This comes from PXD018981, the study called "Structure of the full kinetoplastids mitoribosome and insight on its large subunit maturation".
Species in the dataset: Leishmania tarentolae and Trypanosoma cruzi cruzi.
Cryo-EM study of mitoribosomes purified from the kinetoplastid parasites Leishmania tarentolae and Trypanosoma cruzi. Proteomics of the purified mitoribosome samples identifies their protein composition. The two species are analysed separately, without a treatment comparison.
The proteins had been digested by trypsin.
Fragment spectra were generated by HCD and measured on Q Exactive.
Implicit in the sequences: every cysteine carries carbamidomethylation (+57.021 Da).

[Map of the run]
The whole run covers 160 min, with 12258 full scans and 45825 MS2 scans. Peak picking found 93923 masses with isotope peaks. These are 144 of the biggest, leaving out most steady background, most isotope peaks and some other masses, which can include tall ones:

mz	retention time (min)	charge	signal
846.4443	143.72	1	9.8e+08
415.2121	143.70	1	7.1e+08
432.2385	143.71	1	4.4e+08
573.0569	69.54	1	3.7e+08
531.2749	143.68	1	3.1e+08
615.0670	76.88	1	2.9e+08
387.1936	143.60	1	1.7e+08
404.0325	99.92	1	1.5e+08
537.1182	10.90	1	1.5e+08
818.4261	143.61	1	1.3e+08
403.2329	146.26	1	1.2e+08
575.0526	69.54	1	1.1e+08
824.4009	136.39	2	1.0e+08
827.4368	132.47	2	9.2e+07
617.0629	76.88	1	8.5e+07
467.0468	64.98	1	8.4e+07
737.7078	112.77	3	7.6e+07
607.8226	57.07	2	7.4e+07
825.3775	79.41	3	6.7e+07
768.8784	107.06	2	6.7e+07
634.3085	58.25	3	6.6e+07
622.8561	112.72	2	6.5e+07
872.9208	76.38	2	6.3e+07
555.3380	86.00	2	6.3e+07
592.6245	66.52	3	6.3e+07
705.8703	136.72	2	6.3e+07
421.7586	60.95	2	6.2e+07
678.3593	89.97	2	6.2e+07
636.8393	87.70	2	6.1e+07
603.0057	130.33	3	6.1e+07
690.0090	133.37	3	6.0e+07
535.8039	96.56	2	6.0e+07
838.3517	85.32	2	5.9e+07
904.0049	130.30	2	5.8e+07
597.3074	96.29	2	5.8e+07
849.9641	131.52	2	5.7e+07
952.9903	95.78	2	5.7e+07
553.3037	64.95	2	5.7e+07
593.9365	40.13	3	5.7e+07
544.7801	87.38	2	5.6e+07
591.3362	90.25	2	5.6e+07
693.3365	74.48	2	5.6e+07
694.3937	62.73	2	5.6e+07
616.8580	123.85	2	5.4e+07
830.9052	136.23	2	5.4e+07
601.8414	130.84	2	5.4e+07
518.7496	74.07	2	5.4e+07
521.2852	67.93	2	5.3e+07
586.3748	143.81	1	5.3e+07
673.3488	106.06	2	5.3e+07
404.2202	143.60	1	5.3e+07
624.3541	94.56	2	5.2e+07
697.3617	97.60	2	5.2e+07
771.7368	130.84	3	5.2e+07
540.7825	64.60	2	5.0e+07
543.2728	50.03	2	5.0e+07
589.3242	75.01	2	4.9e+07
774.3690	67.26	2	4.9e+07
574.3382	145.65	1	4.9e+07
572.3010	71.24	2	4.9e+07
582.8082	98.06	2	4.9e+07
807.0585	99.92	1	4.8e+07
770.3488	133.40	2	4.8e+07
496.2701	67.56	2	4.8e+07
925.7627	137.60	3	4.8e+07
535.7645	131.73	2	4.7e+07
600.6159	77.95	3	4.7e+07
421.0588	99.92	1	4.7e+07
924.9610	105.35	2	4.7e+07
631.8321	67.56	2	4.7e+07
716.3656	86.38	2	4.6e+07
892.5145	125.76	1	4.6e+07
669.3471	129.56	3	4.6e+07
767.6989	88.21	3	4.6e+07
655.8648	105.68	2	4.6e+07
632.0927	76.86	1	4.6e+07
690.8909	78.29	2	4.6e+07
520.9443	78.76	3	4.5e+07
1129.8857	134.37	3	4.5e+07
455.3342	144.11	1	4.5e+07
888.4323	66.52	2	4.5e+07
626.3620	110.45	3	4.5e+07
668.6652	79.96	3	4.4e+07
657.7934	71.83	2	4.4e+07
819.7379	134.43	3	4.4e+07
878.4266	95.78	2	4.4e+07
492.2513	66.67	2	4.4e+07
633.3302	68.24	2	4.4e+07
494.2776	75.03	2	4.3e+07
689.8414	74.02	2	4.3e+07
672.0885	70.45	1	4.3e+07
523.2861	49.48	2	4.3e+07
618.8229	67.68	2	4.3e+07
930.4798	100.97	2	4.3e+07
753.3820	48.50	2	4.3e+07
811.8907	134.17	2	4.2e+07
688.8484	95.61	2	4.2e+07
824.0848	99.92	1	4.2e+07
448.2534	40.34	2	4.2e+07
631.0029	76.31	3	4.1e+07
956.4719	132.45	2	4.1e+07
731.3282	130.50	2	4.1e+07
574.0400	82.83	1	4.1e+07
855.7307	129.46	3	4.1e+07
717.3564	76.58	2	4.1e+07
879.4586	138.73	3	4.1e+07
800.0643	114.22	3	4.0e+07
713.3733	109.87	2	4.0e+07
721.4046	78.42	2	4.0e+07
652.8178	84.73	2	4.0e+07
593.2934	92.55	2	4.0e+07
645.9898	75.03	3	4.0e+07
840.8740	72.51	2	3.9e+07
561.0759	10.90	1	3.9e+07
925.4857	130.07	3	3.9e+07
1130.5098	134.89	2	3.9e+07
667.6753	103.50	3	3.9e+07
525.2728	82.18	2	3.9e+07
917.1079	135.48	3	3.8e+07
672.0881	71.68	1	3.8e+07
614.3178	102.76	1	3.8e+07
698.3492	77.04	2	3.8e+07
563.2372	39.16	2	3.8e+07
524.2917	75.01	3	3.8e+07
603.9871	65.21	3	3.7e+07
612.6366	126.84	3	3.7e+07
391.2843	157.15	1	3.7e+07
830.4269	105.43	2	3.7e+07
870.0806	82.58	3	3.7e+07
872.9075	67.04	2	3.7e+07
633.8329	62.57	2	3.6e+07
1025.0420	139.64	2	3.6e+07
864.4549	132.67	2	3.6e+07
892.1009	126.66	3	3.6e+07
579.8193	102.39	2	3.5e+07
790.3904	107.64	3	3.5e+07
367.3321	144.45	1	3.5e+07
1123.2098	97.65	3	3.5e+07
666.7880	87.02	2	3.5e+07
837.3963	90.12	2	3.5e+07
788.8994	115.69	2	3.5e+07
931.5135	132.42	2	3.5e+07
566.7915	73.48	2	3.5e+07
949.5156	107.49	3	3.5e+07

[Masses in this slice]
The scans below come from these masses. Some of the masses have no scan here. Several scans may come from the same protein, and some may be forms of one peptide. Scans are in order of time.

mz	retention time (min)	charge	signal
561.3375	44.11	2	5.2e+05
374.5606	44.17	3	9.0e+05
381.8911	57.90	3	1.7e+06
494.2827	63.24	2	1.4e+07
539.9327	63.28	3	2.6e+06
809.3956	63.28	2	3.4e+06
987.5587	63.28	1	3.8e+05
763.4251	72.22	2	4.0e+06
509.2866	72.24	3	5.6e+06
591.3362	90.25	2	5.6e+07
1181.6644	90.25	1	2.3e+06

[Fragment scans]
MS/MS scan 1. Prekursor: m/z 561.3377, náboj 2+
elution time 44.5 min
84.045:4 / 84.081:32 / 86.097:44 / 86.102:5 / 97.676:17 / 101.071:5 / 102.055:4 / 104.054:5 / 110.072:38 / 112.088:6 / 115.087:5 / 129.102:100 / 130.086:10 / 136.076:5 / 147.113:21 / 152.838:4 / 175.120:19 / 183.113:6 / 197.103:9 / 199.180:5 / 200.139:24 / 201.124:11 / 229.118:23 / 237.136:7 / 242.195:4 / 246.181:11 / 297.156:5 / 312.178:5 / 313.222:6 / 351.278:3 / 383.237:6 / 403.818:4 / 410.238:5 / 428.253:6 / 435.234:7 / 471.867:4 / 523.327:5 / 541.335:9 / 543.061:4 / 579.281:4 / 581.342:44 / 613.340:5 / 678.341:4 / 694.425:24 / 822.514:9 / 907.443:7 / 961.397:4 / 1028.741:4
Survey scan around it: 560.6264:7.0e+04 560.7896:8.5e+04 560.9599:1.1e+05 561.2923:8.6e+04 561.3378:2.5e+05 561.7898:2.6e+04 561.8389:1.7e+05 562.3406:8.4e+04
Top candidate: LDAKLPTHVK 0.99
Protein: Uncharacterized protein (LtaPh_3618400, A0A640KW77)
Matched peaks:
imm(K-NH3) 84.08
imm(L/I) 86.10
imm(H) 110.07
y1-H2O 129.10
y1-NH3 130.09
y1 147.11
AK internal 200.14
a2 201.12
b2 229.12
HV internal 237.14
y2 246.18
AKL internal 313.22
y3 383.24
b4-H2O 410.24
b4 428.25
PTHV internal 435.23
b5-H2O 523.33
b5 541.34
y5 581.34
y6 694.43
y7 822.51

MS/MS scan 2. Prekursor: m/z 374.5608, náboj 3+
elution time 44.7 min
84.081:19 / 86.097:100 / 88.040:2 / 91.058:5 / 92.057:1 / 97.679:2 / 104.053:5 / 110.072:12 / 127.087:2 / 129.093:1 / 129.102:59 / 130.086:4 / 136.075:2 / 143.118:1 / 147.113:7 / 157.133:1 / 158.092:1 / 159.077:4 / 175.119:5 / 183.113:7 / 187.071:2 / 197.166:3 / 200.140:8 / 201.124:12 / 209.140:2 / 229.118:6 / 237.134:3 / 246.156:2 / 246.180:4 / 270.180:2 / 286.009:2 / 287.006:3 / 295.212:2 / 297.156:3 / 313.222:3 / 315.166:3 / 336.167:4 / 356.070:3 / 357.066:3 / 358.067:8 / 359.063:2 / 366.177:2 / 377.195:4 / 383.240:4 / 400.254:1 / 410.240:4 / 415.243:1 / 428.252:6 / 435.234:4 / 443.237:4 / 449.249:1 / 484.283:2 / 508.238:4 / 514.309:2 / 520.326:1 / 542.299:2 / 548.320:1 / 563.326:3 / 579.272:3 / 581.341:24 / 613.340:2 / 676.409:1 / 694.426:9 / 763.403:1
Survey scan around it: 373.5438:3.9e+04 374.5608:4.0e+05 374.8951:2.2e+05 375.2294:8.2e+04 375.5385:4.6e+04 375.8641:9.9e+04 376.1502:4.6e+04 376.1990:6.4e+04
Same neutral mass as scan 1, at another charge and at about the same time. Shared peaks include that scan's b2, b4, y1, y2, y3, y5 and y6.
Top candidate: LDAKLPTHVK 0.99
Protein: Uncharacterized protein (LtaPh_3618400, A0A640KW77)
Matched peaks:
imm(K-NH3) 84.08
imm(L/I) 86.10
imm(D) 88.04
imm(H) 110.07
y1-H2O 129.10
y1-NH3 130.09
y1 147.11
DA-CO internal 159.08
DA internal 187.07
AK internal 200.14
a2 201.12
HV-CO internal 209.14
b2 229.12
HV internal 237.13
y2 246.18
AKL internal 313.22
DAK internal 315.17
PTH internal 336.17
y3 383.24
a4 400.25
b4-H2O 410.24
b4 428.25
PTHV internal 435.23
LPTH internal 449.25
y4 484.28
y5-H2O 563.33
y5 581.34
y6-H2O 676.41
y6 694.43

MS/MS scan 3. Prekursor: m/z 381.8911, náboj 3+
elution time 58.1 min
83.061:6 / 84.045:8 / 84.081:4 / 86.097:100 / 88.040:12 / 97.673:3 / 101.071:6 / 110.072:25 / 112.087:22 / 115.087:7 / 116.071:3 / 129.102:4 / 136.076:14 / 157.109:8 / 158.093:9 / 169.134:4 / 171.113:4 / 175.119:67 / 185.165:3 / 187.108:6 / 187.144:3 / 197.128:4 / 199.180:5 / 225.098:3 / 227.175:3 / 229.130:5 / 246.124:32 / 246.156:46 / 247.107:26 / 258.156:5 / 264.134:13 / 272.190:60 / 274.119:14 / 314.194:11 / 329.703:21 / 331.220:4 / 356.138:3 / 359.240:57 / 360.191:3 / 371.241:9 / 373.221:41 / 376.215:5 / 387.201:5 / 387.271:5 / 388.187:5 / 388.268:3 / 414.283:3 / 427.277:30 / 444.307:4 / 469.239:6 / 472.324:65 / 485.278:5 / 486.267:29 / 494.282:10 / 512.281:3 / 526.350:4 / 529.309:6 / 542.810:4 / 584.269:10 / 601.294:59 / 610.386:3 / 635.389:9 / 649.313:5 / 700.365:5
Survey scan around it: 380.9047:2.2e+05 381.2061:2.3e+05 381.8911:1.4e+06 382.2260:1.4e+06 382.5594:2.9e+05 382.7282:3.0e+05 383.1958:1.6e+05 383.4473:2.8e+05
Top candidate: RTLDDVLRR 0.99
Protein: Uncharacterized protein (LtaPh_3618400, A0A640KW77)
Matched peaks:
imm(L/I) 86.10
imm(D) 88.04
imm(R-NH3) 112.09
y1-H2O 157.11
y1-NH3 158.09
y1 175.12
b2 258.16
y4++ 272.19
y2-NH3 314.19
y5++ 329.70
y2 331.22
b3 371.24
parent-NH3+++ 376.22
y3-NH3 427.28
y3 444.31
b4-NH3 469.24
b8++ 485.28
b4 486.27
y8++ 494.28
y4-NH3 526.35
b5-NH3 584.27
b5 601.29
b6 700.37

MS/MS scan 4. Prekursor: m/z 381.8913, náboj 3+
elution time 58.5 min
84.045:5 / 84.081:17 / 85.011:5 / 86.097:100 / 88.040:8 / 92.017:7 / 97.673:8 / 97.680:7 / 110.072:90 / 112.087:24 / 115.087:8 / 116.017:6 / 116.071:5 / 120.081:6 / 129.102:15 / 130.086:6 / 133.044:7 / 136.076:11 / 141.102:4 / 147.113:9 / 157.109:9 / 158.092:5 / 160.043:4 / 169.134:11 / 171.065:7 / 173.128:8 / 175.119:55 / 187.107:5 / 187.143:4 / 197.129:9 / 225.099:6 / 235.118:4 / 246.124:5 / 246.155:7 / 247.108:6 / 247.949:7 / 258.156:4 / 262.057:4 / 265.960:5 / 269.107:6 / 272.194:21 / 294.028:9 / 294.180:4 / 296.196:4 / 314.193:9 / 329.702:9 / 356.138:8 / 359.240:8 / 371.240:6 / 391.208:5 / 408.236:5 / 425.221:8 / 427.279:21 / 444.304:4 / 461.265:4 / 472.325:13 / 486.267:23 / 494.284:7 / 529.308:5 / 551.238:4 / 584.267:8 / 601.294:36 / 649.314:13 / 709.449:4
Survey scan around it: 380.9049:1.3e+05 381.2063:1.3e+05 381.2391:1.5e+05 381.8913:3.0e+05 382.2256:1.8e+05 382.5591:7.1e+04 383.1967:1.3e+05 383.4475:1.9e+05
Same precursor as scan 3 and at about the same time. Shared peaks include scan 3's b2, b3, b4, b5, y1, y3, y5++ and y8++.
Top candidate: RTLDDVLRR 0.99
Protein: Uncharacterized protein (LtaPh_3618400, A0A640KW77)
Matched peaks:
imm(L/I) 86.10
imm(D) 88.04
imm(R-NH3) 112.09
y1-H2O 157.11
y1-NH3 158.09
y1 175.12
b2 258.16
y2-NH3 314.19
y5++ 329.70
b3 371.24
y3-NH3 427.28
y3 444.30
b4 486.27
y8++ 494.28
b5-NH3 584.27
b5 601.29

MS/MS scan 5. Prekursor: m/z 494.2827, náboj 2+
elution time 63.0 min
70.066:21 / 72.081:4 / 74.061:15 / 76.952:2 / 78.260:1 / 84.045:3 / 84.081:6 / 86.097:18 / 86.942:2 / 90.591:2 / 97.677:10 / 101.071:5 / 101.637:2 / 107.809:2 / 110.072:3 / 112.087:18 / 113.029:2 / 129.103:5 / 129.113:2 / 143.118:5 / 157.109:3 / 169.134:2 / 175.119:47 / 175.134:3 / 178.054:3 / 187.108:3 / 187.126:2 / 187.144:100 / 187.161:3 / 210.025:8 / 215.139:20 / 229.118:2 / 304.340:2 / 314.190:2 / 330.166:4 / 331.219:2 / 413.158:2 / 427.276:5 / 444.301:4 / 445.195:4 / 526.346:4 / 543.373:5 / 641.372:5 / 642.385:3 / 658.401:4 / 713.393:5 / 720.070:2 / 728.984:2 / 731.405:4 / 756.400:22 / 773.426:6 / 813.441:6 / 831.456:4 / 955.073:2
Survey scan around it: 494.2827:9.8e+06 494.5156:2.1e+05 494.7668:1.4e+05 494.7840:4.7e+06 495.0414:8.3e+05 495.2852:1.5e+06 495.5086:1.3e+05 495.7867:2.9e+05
Relative to scan 3, this peptide measures about 156.10 Da lighter. The peaks in common include that scan's y1, y2 and y3. Moved by the same mass: that scan's b3 to 215.14 (b2 here), b4 to 330.17 (b3 here), b5 to 445.20 (b4 here).
Top candidate: TLDDVLRR 0.99
Protein: Uncharacterized protein (LtaPh_3618400, A0A640KW77)
Matched peaks:
imm(V) 72.08
a1 74.06
imm(L/I) 86.10
imm(R-NH3) 112.09
imm(R) 129.11
y1-H2O 157.11
y1 175.12
a2 187.14
b2 215.14
LD internal 229.12
y2-NH3 314.19
b3 330.17
y2 331.22
y3-NH3 427.28
y3 444.30
b4 445.20
y4-NH3 526.35
y4 543.37
y5-NH3 641.37
y5 658.40
y6-NH3 756.40
y6 773.43
b7 813.44

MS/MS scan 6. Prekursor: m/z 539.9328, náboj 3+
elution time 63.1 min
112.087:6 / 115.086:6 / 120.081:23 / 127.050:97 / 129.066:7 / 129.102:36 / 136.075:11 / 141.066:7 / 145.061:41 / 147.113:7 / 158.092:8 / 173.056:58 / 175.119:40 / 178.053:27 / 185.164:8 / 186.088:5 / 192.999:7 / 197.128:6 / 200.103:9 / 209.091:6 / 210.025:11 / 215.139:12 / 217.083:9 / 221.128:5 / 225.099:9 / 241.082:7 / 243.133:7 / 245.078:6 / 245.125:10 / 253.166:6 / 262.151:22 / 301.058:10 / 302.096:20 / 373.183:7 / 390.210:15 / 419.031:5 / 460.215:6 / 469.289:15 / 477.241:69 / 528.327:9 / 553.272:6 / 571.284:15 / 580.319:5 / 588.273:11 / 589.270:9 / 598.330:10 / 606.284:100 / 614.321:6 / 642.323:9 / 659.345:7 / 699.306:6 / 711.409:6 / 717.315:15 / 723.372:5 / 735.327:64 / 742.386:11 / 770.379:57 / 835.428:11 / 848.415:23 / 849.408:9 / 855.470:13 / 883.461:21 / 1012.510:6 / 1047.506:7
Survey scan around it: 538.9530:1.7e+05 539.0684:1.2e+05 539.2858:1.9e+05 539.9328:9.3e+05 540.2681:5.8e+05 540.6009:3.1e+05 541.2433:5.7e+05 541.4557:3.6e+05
Top candidate: GDELRAQLEESQSR 0.99
Protein: Uncharacterized protein (LtaPh_3618400, A0A640KW77)
Matched peaks:
imm(R-NH3) 112.09
a2 145.06
y1-NH3 158.09
b2 173.06
y1 175.12
AQ internal 200.10
EL-CO internal 215.14
ES internal 217.08
EL internal 243.13
DE internal 245.08
y2-NH3 245.13
y2 262.15
b3 302.10
y3-NH3 373.18
y3 390.21
y4-NH3 460.22
LRAQ internal 469.29
y4 477.24
b5-H2O 553.27
b5 571.28
y5-H2O 588.27
y5 606.28
b6 642.32
y6-H2O 717.32
y12++ 723.37
y6 735.33
a7 742.39
b7 770.38
y7 848.42
a8 855.47
b8 883.46
b9 1012.51
y9 1047.51

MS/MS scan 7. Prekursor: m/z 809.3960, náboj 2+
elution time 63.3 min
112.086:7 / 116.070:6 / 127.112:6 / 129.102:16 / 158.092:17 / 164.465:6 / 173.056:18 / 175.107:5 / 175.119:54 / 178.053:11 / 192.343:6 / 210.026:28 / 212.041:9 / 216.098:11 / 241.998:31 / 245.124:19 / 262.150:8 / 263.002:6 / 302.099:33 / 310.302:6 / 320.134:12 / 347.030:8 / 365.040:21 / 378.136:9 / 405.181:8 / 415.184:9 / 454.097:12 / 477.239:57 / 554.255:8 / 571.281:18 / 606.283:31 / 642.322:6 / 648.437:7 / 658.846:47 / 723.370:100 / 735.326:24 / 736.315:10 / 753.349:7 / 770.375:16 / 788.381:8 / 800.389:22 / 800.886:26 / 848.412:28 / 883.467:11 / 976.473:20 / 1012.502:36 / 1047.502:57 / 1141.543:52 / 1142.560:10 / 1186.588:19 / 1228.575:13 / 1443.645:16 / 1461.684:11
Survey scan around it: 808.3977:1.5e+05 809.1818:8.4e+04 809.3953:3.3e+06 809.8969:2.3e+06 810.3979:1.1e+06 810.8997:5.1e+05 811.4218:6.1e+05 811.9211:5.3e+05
The same neutral mass as scan 6, at another charge and at about the same time. Shared peaks include that scan's y1, y2, y4, y5, y6, y7, y9 and y12++.
Top candidate: GDELRAQLEESQSR 0.99
Protein: Uncharacterized protein (LtaPh_3618400, A0A640KW77)
Matched peaks:
imm(R-NH3) 112.09
y1-NH3 158.09
b2 173.06
y1 175.12
SQ internal 216.10
y2-NH3 245.12
y2 262.15
b3 302.10
b4 415.18
y4 477.24
b5-NH3 554.26
b5 571.28
y5 606.28
b6 642.32
y11++ 658.85
y12++ 723.37
y6 735.33
b7-NH3 753.35
b7 770.38
parent-H2O++ 800.39
parent-NH3++ 800.89
y7 848.41
b8 883.47
y8 976.47
b9 1012.50
y9 1047.50
b10 1141.54
y10-NH3 1186.59
b11 1228.58
b13 1443.65

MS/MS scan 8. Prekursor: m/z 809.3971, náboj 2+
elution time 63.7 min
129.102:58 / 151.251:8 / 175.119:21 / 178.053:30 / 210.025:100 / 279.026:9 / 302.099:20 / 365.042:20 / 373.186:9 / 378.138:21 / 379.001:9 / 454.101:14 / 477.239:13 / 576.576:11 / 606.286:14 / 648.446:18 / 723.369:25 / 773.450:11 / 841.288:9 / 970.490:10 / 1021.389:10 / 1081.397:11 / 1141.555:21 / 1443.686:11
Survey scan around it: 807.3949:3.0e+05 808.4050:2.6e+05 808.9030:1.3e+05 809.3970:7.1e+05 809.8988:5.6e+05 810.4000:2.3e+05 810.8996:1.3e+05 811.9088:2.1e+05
The same precursor as scan 7 and at about the same time. The peaks in common include scan 7's b3, b10, y1, y4, y5 and y12++.
Top candidate: GDELRAQLEESQSR 0.90
Protein: Uncharacterized protein (LtaPh_3618400, A0A640KW77)
Matched peaks:
y1 175.12
b3 302.10
y3-NH3 373.19
y4 477.24
y5 606.29
y12++ 723.37
b10 1141.56
b13 1443.69

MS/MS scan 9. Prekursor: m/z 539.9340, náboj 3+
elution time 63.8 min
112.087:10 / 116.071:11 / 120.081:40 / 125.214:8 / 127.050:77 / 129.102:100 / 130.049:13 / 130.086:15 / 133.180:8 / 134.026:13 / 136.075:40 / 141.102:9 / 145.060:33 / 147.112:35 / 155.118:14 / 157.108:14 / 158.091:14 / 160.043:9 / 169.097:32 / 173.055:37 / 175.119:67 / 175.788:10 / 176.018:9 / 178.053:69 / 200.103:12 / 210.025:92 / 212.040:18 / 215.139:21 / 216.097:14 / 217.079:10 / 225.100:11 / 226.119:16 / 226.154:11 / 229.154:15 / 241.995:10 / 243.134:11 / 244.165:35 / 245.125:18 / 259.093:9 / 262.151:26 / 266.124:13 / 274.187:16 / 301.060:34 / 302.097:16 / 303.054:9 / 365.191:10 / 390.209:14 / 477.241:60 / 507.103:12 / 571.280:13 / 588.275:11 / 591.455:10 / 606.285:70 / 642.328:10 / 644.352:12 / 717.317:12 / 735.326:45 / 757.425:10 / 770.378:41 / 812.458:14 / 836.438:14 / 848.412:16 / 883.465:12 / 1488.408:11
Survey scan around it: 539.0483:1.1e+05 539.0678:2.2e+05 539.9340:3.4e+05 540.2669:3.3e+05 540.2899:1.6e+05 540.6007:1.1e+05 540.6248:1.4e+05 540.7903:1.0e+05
The same neutral mass as scan 8, in a different charge state and at about the same time. Shared peaks include scan 8's b3, y1, y4 and y5.
Top candidate: GDELRAQLEESQSR 0.99
Protein: Uncharacterized protein (LtaPh_3618400, A0A640KW77)
Matched peaks:
imm(R-NH3) 112.09
a2 145.06
y1-H2O 157.11
y1-NH3 158.09
b2 173.06
y1 175.12
y2-NH3 245.13
y2 262.15
b3 302.10
y3 390.21
y4 477.24
b5 571.28
y5-H2O 588.28
y5 606.29
y6-H2O 717.32
y6 735.33
b7 770.38
y7 848.41
b8 883.47

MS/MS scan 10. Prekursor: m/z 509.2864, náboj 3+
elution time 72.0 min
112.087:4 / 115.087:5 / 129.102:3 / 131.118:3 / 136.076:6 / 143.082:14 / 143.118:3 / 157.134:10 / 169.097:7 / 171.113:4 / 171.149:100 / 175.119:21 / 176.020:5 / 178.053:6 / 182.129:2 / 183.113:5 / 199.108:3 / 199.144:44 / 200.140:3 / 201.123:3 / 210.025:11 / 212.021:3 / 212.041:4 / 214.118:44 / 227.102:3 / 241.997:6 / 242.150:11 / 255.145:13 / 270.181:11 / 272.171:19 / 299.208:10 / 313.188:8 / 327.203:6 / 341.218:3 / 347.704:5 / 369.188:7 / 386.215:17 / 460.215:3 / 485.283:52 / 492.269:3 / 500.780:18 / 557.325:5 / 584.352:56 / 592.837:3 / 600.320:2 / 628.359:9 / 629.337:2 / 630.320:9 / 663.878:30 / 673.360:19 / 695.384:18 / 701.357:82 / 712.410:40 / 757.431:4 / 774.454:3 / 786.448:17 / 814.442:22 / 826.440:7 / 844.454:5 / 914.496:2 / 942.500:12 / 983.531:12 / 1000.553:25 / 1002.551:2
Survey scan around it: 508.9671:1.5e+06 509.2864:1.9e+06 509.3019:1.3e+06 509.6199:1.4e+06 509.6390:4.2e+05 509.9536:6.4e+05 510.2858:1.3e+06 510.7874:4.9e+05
Top candidate: TSRDLGAIQVVNPR 0.99
Protein: Uncharacterized protein (LtaPh_3618400, A0A640KW77)
Matched peaks:
imm(R-NH3) 112.09
LG-CO internal 143.12
LG internal 171.11
y1 175.12
VN internal 214.12
IQ internal 242.15
y2-NH3 255.15
y2 272.17
AIQ internal 313.19
QVV internal 327.20
y3-NH3 369.19
y3 386.22
b4 460.22
y4 485.28
y5 584.35
b6 630.32
a7 673.36
y6-NH3 695.38
b7 701.36
y6 712.41
a8 786.45
b8 814.44
b9 942.50
Another precursor seems to contribute: VVAAAIPETGVSVRR [z=3] - b2 199.14, b3 270.18, b4 341.22, y7 774.45, y9 1000.55

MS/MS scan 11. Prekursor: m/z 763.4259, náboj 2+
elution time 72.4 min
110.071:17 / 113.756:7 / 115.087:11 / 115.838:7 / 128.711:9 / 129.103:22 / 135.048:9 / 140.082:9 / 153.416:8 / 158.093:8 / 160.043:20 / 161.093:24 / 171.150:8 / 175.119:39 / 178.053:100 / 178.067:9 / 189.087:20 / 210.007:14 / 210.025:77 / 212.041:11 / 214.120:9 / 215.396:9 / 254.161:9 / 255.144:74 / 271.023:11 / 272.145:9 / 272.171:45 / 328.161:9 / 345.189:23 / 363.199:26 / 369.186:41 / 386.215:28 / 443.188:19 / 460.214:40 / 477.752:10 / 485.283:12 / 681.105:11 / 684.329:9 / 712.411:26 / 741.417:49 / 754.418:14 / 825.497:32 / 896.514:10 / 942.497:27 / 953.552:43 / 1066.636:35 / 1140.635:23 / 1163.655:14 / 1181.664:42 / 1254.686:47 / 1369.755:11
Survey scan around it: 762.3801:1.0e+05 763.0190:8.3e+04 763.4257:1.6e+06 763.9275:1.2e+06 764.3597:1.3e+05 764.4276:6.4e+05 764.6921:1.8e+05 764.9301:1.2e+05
Same neutral mass as scan 10, in a different charge state and at about the same time. Shared peaks include that scan's b4, b9, y1, y2, y3, y4 and y6.
Top candidate: TSRDLGAIQVVNPR 0.99
Protein: Uncharacterized protein (LtaPh_3618400, A0A640KW77)
Matched peaks:
y1-NH3 158.09
a2 161.09
y1 175.12
b2 189.09
VN internal 214.12
y2-H2O 254.16
y2-NH3 255.14
y2 272.17
b3-NH3 328.16
b3 345.19
y3-NH3 369.19
y3 386.22
b4-NH3 443.19
b4 460.21
y4 485.28
b7-NH3 684.33
y6 712.41
parent-H2O++ 754.42
y7 825.50
b9 942.50
y9 953.55
y10 1066.64
b11 1140.64
y11-H2O 1163.66
y11 1181.66
b12 1254.69

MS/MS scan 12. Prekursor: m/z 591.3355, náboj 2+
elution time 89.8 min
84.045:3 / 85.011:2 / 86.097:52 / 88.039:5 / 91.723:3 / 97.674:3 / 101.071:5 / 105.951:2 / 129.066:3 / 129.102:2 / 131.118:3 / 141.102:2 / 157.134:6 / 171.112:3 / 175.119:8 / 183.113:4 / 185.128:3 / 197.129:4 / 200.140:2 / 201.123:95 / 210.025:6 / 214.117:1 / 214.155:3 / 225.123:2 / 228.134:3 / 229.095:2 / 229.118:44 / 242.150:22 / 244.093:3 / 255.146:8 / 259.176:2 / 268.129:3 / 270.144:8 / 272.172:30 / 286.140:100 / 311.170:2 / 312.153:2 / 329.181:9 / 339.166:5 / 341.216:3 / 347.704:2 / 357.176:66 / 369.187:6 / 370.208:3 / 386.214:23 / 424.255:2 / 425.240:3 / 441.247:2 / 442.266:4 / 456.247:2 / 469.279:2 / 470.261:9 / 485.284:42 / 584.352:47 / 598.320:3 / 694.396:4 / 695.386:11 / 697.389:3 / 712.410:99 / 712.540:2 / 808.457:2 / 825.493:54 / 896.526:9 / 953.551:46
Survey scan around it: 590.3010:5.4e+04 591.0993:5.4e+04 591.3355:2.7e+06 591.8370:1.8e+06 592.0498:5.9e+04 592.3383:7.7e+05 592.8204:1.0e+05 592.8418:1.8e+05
Relative to scan 11, this peptide measures about 344.18 Da lighter. Recurring here: scan 11's y1, y2, y3, y4, y6, y7 and y9. Moved by the same mass: scan 11's b9 to 598.32 (b6 here).
Top candidate: DLGAIQVVNPR 0.99
Protein: Uncharacterized protein (LtaPh_3618400, A0A640KW77)
Matched peaks:
imm(Q-NH3) 84.05
imm(L/I) 86.10
a1 88.04
imm(Q) 101.07
GA internal 129.07
AI-CO internal 157.13
LG internal 171.11
y1 175.12
AI internal 185.13
QV-CO internal 200.14
a2 201.12
VN internal 214.12
IQ-CO internal 214.16
QV internal 228.13
b2 229.12
IQ internal 242.15
y2-NH3 255.15
b3-H2O 268.13
y2 272.17
b3 286.14
VNP internal 311.17
a4 329.18
b4-H2O 339.17
IQV internal 341.22
b4 357.18
y3-NH3 369.19
GAIQ internal 370.21
y3 386.21
QVVN internal 441.25
a5 442.27
b5 470.26
y4 485.28
y5 584.35
b6 598.32
y6-NH3 695.39
b7 697.39
y6 712.41
y7 825.49
y8 896.53
y9 953.55

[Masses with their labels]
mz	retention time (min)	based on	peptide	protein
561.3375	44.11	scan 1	LDAKLPTHVK	Uncharacterized protein (A0A640KW77)
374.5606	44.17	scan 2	LDAKLPTHVK	Uncharacterized protein (A0A640KW77)
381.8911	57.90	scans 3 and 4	RTLDDVLRR	Uncharacterized protein (A0A640KW77)
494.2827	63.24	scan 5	TLDDVLRR	Uncharacterized protein (A0A640KW77)
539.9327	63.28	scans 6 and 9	GDELRAQLEESQSR	Uncharacterized protein (A0A640KW77)
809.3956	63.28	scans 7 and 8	GDELRAQLEESQSR	Uncharacterized protein (A0A640KW77)
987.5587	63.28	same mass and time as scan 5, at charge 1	TLDDVLRR	Uncharacterized protein (A0A640KW77)
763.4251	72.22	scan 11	TSRDLGAIQVVNPR	Uncharacterized protein (A0A640KW77)
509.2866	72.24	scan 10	TSRDLGAIQVVNPR	Uncharacterized protein (A0A640KW77)
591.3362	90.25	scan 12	DLGAIQVVNPR	Uncharacterized protein (A0A640KW77)
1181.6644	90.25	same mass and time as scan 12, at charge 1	DLGAIQVVNPR	Uncharacterized protein (A0A640KW77)

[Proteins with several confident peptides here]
- Scans 1, 2, 3, 4, 5, 6, 7, 8, 9, 10, 11 and 12: 6 peptides of Uncharacterized protein (LtaPh_3618400, A0A640KW77). These scans cover residues 369-382, 390-398 and 402-425 of its 431 residues.